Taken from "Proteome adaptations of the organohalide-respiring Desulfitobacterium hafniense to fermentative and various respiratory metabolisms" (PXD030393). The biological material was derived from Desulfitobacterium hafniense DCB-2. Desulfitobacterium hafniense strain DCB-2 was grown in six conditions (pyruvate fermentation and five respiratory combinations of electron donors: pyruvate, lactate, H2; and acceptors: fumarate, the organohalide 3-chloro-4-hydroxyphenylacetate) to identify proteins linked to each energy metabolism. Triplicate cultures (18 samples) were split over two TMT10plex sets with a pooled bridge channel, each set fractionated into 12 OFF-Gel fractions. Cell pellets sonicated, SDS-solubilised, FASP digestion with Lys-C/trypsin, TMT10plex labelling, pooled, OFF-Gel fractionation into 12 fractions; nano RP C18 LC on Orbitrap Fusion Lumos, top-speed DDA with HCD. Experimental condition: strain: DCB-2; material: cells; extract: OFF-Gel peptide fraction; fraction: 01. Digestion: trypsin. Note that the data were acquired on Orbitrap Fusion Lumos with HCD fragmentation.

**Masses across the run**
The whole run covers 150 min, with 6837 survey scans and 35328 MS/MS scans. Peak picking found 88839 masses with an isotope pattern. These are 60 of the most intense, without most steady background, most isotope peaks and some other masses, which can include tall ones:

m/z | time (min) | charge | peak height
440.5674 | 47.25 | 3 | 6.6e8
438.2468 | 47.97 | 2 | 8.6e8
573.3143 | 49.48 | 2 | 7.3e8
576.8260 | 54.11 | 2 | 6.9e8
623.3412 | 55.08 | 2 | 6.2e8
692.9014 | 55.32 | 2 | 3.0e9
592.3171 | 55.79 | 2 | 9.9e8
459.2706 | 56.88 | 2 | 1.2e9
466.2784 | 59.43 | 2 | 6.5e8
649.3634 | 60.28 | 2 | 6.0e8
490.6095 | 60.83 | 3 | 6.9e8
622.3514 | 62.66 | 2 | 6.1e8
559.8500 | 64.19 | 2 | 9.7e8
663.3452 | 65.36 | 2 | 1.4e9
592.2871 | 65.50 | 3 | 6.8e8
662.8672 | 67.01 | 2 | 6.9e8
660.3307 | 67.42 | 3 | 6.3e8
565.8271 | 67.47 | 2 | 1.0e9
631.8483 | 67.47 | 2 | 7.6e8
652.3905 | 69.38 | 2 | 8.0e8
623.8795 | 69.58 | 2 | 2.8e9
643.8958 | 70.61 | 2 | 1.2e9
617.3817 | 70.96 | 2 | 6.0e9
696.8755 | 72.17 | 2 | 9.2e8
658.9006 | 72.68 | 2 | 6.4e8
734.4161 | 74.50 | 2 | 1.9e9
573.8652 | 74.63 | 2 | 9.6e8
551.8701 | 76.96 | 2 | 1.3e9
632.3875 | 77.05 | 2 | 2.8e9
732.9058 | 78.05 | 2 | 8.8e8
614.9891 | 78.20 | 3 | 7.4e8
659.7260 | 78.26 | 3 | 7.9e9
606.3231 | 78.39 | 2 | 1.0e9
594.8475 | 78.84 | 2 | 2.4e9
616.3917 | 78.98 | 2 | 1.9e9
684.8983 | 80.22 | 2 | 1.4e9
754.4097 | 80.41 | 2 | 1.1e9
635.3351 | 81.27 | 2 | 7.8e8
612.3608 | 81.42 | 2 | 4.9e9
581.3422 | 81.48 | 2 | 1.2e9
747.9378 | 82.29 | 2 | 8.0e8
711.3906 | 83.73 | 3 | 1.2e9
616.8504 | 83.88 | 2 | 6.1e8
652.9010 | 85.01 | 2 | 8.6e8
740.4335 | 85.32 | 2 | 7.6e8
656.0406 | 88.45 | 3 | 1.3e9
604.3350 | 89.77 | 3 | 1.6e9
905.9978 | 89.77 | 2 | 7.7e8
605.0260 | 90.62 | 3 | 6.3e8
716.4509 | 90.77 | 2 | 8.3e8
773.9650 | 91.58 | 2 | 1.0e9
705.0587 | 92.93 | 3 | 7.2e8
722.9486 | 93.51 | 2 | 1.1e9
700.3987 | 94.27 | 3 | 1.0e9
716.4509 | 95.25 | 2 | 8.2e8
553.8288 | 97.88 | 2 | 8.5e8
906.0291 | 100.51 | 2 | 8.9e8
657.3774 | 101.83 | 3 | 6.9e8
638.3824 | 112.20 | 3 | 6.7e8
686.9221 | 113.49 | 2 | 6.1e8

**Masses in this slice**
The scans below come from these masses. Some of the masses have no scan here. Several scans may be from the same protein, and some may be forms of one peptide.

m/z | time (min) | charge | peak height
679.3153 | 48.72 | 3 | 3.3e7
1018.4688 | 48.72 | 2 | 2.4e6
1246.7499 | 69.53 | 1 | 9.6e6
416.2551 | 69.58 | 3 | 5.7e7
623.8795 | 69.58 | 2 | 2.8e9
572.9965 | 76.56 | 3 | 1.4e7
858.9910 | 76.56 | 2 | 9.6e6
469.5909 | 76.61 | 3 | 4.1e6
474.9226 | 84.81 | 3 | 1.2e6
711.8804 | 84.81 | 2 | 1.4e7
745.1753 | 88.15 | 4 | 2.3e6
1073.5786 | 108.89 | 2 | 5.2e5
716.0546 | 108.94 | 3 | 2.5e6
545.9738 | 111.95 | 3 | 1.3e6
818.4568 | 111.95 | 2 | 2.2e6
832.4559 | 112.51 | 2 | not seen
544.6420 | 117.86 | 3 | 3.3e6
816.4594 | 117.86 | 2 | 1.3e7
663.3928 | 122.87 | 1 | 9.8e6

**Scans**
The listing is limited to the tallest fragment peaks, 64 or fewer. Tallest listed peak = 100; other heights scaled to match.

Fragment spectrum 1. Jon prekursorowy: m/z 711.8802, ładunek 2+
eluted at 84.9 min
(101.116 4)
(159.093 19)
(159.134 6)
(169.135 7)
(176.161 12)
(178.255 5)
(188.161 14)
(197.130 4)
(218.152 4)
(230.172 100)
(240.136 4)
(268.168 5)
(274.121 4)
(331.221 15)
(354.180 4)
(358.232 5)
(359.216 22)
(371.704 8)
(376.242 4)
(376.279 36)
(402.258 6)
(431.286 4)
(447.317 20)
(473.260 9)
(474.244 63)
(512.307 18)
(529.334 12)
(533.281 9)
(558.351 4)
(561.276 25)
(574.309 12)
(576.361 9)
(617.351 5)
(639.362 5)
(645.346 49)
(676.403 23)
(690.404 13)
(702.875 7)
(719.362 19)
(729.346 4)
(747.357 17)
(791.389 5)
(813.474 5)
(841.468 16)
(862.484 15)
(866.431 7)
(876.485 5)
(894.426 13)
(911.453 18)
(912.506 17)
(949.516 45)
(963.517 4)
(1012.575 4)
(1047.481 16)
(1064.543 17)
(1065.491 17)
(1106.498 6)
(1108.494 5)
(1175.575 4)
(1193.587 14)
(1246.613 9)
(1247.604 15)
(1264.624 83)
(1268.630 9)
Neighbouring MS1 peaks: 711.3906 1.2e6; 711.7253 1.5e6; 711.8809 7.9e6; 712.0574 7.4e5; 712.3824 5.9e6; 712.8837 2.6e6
Matched peaks: y1 +K(+229.16) = 376.28, y2 +H(+15.99) = 529.33, y3 +F = 676.40, y4 +W = 862.48, y5 +S = 949.52, y6 +D = 1064.54, b1 +(+229.16)-E = 359.22, b2 +D = 474.24, b3 +S = 561.28, b4 +W = 747.36, b5 +F = 894.43, b6 +H(+15.99) = 1047.48, y2-NH3 = 512.31, b4-H2O = 729.35, a1 = 331.22, a3 = 533.28, a4 = 719.36, a5 = 866.43, precursor-H2O++ = 702.88, W immonium = 159.09, tag ion = 230.17
Candidate: (+229.16)-EDSWFH(+15.99)K(+229.16)
Confidence: 90%

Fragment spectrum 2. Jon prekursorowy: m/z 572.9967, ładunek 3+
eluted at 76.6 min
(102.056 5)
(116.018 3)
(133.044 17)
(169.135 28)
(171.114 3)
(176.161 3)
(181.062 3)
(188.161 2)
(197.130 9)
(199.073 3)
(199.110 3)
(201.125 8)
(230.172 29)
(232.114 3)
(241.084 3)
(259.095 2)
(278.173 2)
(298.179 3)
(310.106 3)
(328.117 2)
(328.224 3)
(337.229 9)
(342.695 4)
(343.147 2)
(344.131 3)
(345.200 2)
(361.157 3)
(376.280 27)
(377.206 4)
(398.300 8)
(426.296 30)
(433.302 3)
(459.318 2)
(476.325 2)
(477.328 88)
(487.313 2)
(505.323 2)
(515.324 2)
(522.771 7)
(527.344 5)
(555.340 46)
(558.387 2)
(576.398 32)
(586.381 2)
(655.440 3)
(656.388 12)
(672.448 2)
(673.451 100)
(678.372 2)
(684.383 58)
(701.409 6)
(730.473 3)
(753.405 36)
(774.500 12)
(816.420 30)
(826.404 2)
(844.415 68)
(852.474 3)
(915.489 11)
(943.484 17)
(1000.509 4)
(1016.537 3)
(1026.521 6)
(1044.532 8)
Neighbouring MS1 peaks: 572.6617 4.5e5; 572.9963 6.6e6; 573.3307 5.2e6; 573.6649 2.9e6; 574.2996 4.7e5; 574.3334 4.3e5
Matched peaks: y1 +K(+229.16) = 376.28, y2 +T = 477.33, y3 +V = 576.40, y4 +P = 673.45, y4++ = 337.23, y5 +T = 774.50, b2 +(+229.16)-PV = 426.30, b3 +E = 555.34, b4 +E = 684.38, b5 +C(+57.02) = 844.42, b6 +V = 943.48, b7 +T = 1044.53, y2-H2O = 459.32, y3-H2O = 558.39, y4-H2O = 655.44, y4-H2O++ = 328.22, b5-H2O = 826.40, b7-H2O = 1026.52, a2 = 398.30, a3 = 527.34, a4 = 656.39, a5 = 816.42, a6 = 915.49, a7 = 1016.54, internal-PV-CO = 169.14, internal-TP-CO = 171.11, internal-PV = 197.13, internal-TP = 199.11, internal-VT = 201.13, internal-EE-H2O = 241.08, internal-EE = 259.10, internal-VTP = 298.18, internal-C(+57.02)VT-H2O = 343.15, internal-C(+57.02)VT = 361.16, E immonium = 102.06, C(cam) immonium = 133.04, tag ion = 230.17
Candidate: (+229.16)-PVEEC(+57.02)VTPVTK(+229.16)
Confidence: 99%

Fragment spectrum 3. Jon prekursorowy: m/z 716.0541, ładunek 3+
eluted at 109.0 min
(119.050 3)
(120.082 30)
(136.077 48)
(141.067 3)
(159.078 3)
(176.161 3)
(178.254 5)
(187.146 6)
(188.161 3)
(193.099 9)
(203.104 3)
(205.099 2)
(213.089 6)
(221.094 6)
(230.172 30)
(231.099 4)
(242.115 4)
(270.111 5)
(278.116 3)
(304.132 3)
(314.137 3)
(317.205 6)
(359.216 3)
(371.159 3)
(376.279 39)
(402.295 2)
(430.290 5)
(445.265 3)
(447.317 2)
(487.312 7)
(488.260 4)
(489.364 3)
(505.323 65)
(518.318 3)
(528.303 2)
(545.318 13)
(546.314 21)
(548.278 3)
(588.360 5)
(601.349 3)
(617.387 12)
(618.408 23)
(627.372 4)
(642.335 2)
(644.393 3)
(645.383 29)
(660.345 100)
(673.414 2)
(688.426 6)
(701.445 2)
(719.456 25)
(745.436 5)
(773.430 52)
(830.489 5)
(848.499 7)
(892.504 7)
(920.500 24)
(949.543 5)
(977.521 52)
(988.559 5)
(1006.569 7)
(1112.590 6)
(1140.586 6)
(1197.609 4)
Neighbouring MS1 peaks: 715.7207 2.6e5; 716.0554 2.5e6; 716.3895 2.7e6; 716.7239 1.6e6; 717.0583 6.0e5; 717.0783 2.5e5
Matched peaks: y1 +K(+229.16) = 376.28, y2 +E = 505.32, y3 +I = 618.41, y4 +T = 719.46, y5 +E = 848.50, y6 +T = 949.54, y7 +G = 1006.57, b1 +(+229.16)-S = 317.21, b2 +I = 430.29, b3 +D = 545.32, b4 +D = 660.35, b5 +I = 773.43, b6 +F = 920.50, b7 +G = 977.52, b8 +Y = 1140.59, b9 +G = 1197.61, y2-H2O = 487.31, y4-H2O = 701.45, y5-H2O = 830.49, y7-H2O = 988.56, b4-H2O = 642.34, a2 = 402.30, a5 = 745.44, a6 = 892.50, a8 = 1112.59, internal-GT-H2O = 141.07, internal-GT = 159.08, internal-GY-CO = 193.10, internal-TE-CO = 203.10, internal-FG = 205.10, internal-TE-H2O = 213.09, internal-GY = 221.09, internal-TE = 231.10, internal-GYG = 278.12, F immonium = 120.08, Y immonium = 136.08, tag ion = 230.17
Candidate: (+229.16)-SIDDIFGYGTETIEK(+229.16)
Confidence: 99%

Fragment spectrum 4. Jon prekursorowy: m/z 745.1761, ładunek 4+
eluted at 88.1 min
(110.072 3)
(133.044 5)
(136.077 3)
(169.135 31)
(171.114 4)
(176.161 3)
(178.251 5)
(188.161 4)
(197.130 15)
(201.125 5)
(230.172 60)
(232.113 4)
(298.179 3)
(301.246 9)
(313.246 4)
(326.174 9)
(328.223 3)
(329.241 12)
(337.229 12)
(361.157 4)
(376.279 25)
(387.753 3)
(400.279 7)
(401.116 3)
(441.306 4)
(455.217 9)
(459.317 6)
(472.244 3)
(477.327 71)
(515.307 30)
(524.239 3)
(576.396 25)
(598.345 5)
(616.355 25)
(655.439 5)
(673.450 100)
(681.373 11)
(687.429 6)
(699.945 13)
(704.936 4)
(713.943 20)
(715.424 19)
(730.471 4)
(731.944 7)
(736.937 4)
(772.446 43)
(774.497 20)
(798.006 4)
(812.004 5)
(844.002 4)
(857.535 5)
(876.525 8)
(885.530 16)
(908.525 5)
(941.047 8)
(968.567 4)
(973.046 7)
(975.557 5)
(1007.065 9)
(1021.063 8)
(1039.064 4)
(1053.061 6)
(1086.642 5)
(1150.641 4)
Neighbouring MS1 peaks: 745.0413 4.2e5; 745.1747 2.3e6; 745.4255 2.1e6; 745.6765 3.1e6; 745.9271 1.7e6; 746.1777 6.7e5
Against scan 2, this peptide measures about 1260.71 Da heavier. Shared peaks include that scan's y1, y2, y3, y4, y4++ and y5.
Matched peaks: y1 +K(+229.16) = 376.28, y2 +T = 477.33, y3 +V = 576.40, y4 +P = 673.45, y4++ = 337.23, y5 +T = 774.50, y5++ = 387.75, b1 +(+229.16)-V = 329.24, b2 +A = 400.28, b3 +D = 515.31, b4 +T = 616.36, b5 +V = 715.42, b6 +G = 772.45, b7 +L = 885.53, b12++ = 844.00, b13++ +E = 908.53, b14++ +E = 973.05, b15++ +C(+57.02) = 1053.06, y2-H2O = 459.32, y4-H2O = 655.44, y4-H2O++ = 328.22, b4-H2O = 598.35, b8-CH4SO = 968.57, b10-H2O++ = 736.94, a1 = 301.25, a5 = 687.43, a7 = 857.54, internal-PV-CO = 169.14, internal-GL = 171.11, internal-PV = 197.13, internal-TV = 201.13, internal-VTP = 298.18, internal-PVE = 326.17, internal-C(+57.02)VT = 361.16, internal-PVEE = 455.22, C(cam) immonium = 133.04, tag ion = 230.17
Candidate: (+229.16)-VADTVGLM(+15.99)TK(+229.16)PVEEC(+57.02)VTPVTK(+229.16)
Confidence: 80%
Lower-ranked matches: (+229.16)-VADTVGLMTK(+229.16)P(+15.99)VEEC(+57.02)VTPVTK(+229.16), 20%
Same sequence; the site is what is uncertain.

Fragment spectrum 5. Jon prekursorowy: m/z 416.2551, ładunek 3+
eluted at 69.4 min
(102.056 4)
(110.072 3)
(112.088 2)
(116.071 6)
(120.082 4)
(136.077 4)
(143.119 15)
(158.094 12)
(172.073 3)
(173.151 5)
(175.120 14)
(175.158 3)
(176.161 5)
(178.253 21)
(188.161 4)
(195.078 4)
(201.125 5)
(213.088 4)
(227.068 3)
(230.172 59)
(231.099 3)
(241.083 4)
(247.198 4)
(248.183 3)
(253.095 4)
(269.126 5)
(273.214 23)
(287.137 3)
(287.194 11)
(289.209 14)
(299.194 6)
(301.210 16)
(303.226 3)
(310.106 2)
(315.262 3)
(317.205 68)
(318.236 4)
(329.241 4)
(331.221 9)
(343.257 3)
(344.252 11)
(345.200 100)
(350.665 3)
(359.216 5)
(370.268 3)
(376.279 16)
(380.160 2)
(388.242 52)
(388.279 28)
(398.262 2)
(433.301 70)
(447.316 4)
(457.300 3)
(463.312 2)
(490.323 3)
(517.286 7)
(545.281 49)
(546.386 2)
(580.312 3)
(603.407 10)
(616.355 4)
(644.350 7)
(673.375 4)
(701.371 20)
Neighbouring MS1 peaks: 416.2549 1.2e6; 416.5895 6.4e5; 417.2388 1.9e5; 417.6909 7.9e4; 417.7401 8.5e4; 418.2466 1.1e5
Matched peaks: y1 +K(+229.16) = 376.28, y2 +G = 433.30, y3 +I = 546.39, y4 +G = 603.41, b1 +(+229.16)-A = 301.21, b3 +DE = 545.28, b4 +V = 644.35, b5 +G = 701.37, a1 = 273.21, a2 = 388.24, a3 = 517.29, a4 = 616.36, a5 = 673.38, E immonium = 102.06, tag ion = 230.17
Candidate: (+229.16)-ADEVGIGK(+229.16)
Confidence: 98%

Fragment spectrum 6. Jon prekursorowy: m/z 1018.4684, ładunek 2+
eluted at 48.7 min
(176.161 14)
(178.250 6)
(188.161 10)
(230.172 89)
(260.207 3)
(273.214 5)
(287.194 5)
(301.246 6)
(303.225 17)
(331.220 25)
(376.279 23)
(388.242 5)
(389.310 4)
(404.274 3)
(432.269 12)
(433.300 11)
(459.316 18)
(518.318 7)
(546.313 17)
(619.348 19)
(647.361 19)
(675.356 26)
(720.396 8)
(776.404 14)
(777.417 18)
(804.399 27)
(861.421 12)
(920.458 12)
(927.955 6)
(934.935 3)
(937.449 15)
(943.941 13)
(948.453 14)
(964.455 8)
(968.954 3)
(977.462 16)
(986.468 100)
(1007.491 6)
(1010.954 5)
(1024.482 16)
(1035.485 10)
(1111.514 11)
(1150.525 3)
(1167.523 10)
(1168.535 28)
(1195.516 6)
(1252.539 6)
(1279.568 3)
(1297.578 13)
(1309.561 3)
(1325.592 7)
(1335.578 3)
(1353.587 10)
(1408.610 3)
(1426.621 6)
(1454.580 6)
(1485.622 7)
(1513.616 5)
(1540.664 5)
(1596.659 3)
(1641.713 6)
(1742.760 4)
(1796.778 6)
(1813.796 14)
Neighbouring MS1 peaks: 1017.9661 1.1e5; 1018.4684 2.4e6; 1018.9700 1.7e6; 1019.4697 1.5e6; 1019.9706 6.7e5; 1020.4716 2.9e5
Matched peaks: y1 +K(+229.16) = 376.28, b1 +(+229.16)-T = 331.22, b2 +T = 432.27, b3 +N = 546.31, b4 +E = 675.36, b5 +E = 804.40, b6 +G = 861.42, b7 +S = 948.45, b8 +S = 1035.49, b9 +C(+57.02) = 1195.52, b10 +G = 1252.54, b11 +T = 1353.59, b12 +C(+57.02) = 1513.62, y2-CH4SO = 459.32, y3-CH4SO = 619.35, y4-CH4SO = 720.40, y5-CH4SO = 777.42, y6-CH4SO = 937.45, y7-CH4SO = 1024.48, y8-CH4SO = 1111.51, y9-CH4SO = 1168.54, y10-CH4SO = 1297.58, y11-CH4SO = 1426.62, y12-CH4SO = 1540.66, y13-CH4SO = 1641.71, b11-H2O = 1335.58, b13-CH4SO = 1596.66, a1 = 303.23, a2 = 404.27, a3 = 518.32, a4 = 647.36, a5 = 776.40, a7 = 920.46, a8 = 1007.49, a9 = 1167.52, a11 = 1325.59, a12 = 1485.62, precursor-CH4SO++ = 986.47, tag ion = 230.17
Candidate: (+229.16)-TTNEEGSSC(+57.02)GTC(+57.02)M(+15.99)K(+229.16)
Confidence: 99%

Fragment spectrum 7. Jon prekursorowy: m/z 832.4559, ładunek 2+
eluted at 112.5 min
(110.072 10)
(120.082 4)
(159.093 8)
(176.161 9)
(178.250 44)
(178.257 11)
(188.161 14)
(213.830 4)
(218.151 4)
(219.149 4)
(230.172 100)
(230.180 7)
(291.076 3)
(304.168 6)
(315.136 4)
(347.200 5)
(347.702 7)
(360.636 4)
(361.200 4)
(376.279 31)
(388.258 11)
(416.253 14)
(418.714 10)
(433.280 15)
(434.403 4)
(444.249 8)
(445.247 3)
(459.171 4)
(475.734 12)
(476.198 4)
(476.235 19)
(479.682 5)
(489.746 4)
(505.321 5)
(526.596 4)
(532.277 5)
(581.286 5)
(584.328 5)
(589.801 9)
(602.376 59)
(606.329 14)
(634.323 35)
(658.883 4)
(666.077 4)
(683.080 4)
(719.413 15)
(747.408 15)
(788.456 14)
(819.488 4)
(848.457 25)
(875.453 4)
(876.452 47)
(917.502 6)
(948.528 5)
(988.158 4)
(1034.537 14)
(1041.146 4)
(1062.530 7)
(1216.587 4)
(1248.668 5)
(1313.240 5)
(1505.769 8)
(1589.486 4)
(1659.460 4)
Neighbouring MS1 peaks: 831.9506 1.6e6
Matched peaks: y1 +K(+229.16) = 376.28, y2 +E = 505.32, y3 +P = 602.38, y4 +W = 788.46, y5 +E = 917.50, b1 +(+229.16)-W = 416.25, b2 +W(+31.99) = 634.32, b3 +L = 747.41, b4 +E = 876.45, b5 +W = 1062.53, a1 = 388.26, a2 = 606.33, a3 = 719.41, a4 = 848.46, a5 = 1034.54, W immonium = 159.09, tag ion = 230.17
Candidate: (+229.16)-WW(+31.99)LEWPEK(+229.16)
Confidence: 90%

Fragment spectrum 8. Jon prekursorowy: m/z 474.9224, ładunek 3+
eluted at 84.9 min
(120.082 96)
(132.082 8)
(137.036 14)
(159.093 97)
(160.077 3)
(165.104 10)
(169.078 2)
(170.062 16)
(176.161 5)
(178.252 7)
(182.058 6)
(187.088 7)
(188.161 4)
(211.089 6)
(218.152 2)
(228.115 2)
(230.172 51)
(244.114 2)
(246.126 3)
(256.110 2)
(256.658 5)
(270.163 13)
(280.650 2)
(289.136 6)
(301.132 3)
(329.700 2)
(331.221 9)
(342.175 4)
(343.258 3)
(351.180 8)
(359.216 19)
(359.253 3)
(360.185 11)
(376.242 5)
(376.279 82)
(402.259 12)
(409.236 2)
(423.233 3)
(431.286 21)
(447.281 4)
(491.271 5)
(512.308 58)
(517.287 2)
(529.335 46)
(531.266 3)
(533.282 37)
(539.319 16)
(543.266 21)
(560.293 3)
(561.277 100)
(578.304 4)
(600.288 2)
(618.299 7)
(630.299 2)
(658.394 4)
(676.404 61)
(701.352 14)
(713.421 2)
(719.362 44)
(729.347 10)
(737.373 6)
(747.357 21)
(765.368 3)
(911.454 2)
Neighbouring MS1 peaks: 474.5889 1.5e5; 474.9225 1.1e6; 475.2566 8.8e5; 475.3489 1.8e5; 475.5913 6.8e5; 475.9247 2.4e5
The same neutral mass as scan 1, at another charge and at about the same time. The peaks in common include that scan's b1, b3, b4, y1, y2 and y3.
Matched peaks: y1 +K(+229.16) = 376.28, y2 +H(+15.99) = 529.34, y3 +F = 676.40, b1 +(+229.16)-E = 359.22, b3 +DS = 561.28, b4 +W = 747.36, y1-NH3 = 359.25, y2-NH3 = 512.31, y2-NH3++ = 256.66, y3-H2O = 658.39, y4-NH3++ = 423.23, b3-H2O = 543.27, b4-H2O = 729.35, a1 = 331.22, a3 = 533.28, a4 = 719.36, internal-FH(+15.99) = 301.13, F immonium = 120.08, W immonium = 159.09, tag ion = 230.17
Candidate: (+229.16)-EDSWFH(+15.99)K(+229.16)
Confidence: 90%

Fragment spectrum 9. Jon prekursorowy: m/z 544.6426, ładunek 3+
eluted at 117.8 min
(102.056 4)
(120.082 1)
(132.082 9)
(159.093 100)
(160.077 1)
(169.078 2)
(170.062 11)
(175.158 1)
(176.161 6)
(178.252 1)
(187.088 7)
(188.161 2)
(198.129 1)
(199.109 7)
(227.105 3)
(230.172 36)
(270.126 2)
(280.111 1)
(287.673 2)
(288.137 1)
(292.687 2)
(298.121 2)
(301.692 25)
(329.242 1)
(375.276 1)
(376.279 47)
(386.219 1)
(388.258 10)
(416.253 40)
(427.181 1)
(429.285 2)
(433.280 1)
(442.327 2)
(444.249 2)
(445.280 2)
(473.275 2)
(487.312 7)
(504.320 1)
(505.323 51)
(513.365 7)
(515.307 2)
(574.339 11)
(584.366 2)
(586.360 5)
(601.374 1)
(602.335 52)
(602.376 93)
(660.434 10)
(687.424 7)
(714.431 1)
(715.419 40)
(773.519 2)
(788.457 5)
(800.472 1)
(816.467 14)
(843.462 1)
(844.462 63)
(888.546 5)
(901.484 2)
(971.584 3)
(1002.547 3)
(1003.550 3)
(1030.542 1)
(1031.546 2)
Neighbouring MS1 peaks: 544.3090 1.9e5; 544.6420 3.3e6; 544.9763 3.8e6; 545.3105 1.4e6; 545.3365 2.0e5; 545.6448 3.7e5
Against scan 7, this peptide measures about 31.99 Da lighter. Recurring here: scan 7's b1, y1, y2, y3 and y4. Shifted by that mass: scan 7's b2 to 602.34, b3 to 715.42, b4 to 844.46, b5 to 1030.54.
Matched peaks: y1 +K(+229.16) = 376.28, y2 +E = 505.32, y3 +P = 602.38, y3++ = 301.69, y4 +W = 788.46, b1 +(+229.16)-W = 416.25, b2 +W = 602.34, b3 +L = 715.42, b4 +E = 844.46, b5 +W = 1030.54, y2-H2O = 487.31, y3-H2O = 584.37, y3-H2O++ = 292.69, y4-NH3++ = 386.22, a1 = 388.26, a2 = 574.34, a3 = 687.42, a4 = 816.47, a5 = 1002.55, internal-PE-CO = 199.11, internal-PE = 227.11, E immonium = 102.06, W immonium = 159.09, tag ion = 230.17, b5 iso1 = 1031.55
Candidate: (+229.16)-WWLEWPEK(+229.16)
Confidence: 99%

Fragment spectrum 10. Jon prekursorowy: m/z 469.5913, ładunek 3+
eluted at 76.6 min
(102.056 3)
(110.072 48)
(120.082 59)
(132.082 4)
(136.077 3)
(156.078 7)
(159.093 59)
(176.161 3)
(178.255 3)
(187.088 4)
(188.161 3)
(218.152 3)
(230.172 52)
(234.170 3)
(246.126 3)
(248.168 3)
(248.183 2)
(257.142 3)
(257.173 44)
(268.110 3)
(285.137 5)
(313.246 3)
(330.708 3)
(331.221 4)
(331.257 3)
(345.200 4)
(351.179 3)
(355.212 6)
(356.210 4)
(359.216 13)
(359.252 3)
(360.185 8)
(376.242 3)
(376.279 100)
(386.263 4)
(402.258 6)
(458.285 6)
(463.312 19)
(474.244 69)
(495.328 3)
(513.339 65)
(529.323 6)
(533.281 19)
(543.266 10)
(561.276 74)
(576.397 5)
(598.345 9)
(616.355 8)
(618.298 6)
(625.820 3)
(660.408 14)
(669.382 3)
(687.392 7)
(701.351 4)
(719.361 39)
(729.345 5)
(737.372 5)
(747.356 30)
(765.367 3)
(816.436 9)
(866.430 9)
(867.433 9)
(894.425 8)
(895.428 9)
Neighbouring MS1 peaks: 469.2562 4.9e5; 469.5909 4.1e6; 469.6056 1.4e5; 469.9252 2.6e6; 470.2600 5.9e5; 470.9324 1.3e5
Compared with scan 8, this peptide measures about 15.99 Da lighter. Recurring here: that scan's b1, b3, b4 and y1. Moved by the same mass: that scan's y2 to 513.34, y3 to 660.41.
Matched peaks: y1 +K(+229.16) = 376.28, y2 +H = 513.34, y2++ = 257.17, y3 +F = 660.41, y3++ = 330.71, b1 +(+229.16)-E = 359.22, b2 +D = 474.24, b3 +S = 561.28, b4 +W = 747.36, b5 +F = 894.43, y1-NH3 = 359.25, y2-H2O = 495.33, b3-H2O = 543.27, b4-H2O = 729.35, a1 = 331.22, a3 = 533.28, a4 = 719.36, a5 = 866.43, internal-FH-CO = 257.14, internal-FH = 285.14, E immonium = 102.06, H immonium = 110.07, F immonium = 120.08, W immonium = 159.09, tag ion = 230.17, a5 iso1 = 867.43, b5 iso1 = 895.43
Candidate: (+229.16)-EDSWFHK(+229.16)
Confidence: 99%

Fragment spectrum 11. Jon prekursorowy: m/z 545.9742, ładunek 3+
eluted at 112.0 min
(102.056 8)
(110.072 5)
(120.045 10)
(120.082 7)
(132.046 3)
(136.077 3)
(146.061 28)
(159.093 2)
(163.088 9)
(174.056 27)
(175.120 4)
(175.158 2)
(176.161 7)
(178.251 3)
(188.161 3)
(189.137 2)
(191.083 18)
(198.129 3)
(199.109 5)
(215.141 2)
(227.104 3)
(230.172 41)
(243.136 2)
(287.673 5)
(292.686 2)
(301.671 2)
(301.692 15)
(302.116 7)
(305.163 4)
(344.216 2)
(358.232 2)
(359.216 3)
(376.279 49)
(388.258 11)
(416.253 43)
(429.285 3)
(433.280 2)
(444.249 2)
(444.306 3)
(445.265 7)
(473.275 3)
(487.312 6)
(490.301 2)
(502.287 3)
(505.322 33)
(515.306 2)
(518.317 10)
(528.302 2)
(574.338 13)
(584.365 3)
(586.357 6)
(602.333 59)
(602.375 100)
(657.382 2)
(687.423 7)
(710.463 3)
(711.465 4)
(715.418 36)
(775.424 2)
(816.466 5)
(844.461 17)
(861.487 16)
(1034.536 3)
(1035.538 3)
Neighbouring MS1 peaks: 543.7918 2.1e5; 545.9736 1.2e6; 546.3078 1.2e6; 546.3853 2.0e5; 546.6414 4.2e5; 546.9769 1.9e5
Relative to scan 9, the neutral mass is about 3.99 Da heavier. Shared peaks include that scan's b1, b2, b3, b4, y1, y2, y3 and y3++. Shifted by that mass: scan 9's b5 to 1034.54.
Matched peaks: y1 +K(+229.16) = 376.28, y2 +E = 505.32, y3 +P = 602.38, y3++ = 301.69, b1 +(+229.16)-W = 416.25, b2 +W = 602.33, b3 +L = 715.42, b4 +E = 844.46, b5 +W(+3.99) = 1034.54, y2-H2O = 487.31, y3-H2O = 584.37, y3-H2O++ = 292.69, y4-NH3 = 775.42, a1 = 388.26, a2 = 574.34, a3 = 687.42, a4 = 816.47, internal-PE-CO = 199.11, internal-LE-CO = 215.14, internal-PE = 227.10, internal-LE = 243.14, E immonium = 102.06, W immonium = 159.09, tag ion = 230.17, b5 iso1 = 1035.54
Candidate: (+229.16)-WWLEW(+3.99)PEK(+229.16)
Confidence: 90%

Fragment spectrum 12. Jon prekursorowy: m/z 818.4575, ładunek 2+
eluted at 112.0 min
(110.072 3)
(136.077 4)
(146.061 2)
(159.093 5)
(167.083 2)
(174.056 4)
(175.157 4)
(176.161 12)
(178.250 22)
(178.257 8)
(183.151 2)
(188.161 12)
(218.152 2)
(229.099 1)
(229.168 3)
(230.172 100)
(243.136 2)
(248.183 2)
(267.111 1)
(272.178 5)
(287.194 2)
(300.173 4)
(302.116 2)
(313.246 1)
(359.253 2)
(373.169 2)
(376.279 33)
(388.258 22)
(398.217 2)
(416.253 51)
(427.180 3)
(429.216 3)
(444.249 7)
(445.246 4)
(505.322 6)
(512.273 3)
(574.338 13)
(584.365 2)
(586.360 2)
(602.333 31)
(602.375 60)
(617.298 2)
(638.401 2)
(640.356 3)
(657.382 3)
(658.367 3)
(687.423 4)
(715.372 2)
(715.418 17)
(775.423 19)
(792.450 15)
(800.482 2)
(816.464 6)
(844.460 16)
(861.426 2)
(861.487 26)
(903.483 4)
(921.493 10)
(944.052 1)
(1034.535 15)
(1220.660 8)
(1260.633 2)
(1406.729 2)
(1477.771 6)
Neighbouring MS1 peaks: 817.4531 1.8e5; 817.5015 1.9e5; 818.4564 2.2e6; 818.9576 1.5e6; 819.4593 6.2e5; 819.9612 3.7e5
The same neutral mass as scan 11, at another charge and at about the same time. Shared peaks include scan 11's b1, b2, b3, b4, b5, y1, y2 and y3.
Matched peaks: y1 +K(+229.16) = 376.28, y2 +E = 505.32, y3 +P = 602.38, y4 +W(+3.99) = 792.45, y5 +E = 921.49, y7 +WL = 1220.66, b1 +(+229.16)-W = 416.25, b2 +W = 602.33, b3 +L = 715.42, b4 +E = 844.46, b5 +W(+3.99) = 1034.54, b7 +PE = 1260.63, y1-NH3 = 359.25, y3-H2O = 584.37, y4-NH3 = 775.42, y5-H2O = 903.48, a1 = 388.26, a2 = 574.34, a3 = 687.42, a4 = 816.46, internal-LE = 243.14, internal-WL-CO = 272.18, internal-WL = 300.17, internal-WLE = 429.22, W immonium = 159.09, tag ion = 230.17
Candidate: (+229.16)-WWLEW(+3.99)PEK(+229.16)
Confidence: 90%

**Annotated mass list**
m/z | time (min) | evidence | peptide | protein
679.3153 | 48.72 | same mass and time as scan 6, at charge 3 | (+229.16)-TTNEEGSSC(+57.02)GTC(+57.02)M(+15.99)K(+229.16) | cprA
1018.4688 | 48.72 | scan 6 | (+229.16)-TTNEEGSSC(+57.02)GTC(+57.02)M(+15.99)K(+229.16) | cprA
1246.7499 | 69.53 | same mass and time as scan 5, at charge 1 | (+229.16)-ADEVGIGK(+229.16) | cprA
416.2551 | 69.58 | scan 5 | (+229.16)-ADEVGIGK(+229.16) | cprA
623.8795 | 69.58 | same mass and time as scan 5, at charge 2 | (+229.16)-ADEVGIGK(+229.16) | cprA
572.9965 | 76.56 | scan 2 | (+229.16)-PVEEC(+57.02)VTPVTK(+229.16) | cprA
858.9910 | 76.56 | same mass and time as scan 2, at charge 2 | (+229.16)-PVEEC(+57.02)VTPVTK(+229.16) | cprA
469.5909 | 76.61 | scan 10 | (+229.16)-EDSWFHK(+229.16) | cprA
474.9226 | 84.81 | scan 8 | (+229.16)-EDSWFH(+15.99)K(+229.16) | cprA
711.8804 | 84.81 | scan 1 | (+229.16)-EDSWFH(+15.99)K(+229.16) | cprA
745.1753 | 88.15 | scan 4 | (+229.16)-VADTVGLM(+15.99)TK(+229.16)PVEEC(+57.02)VTPVTK(+229.16) (site uncertain) | cprA
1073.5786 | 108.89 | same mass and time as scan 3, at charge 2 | (+229.16)-SIDDIFGYGTETIEK(+229.16) | cprA
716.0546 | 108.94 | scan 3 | (+229.16)-SIDDIFGYGTETIEK(+229.16) | cprA
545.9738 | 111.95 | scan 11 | (+229.16)-WWLEW(+3.99)PEK(+229.16) | cprA
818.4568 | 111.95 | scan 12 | (+229.16)-WWLEW(+3.99)PEK(+229.16) | cprA
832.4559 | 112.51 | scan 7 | (+229.16)-WW(+31.99)LEWPEK(+229.16) | cprA
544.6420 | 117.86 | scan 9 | (+229.16)-WWLEWPEK(+229.16) | cprA
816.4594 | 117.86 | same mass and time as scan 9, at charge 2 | (+229.16)-WWLEWPEK(+229.16) | cprA
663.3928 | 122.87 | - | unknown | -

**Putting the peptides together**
- Scans 1, 2, 3, 4, 5, 6, 7, 8, 9, 10, 11 and 12: 7 peptides of 3-chloro-4-hydroxyphenylacetate reductive dehalogenase (cprA, P81594). These scans cover residues 171-178, 189-209, 372-385, 393-399, 417-431 and 434-441 of its 445 residues.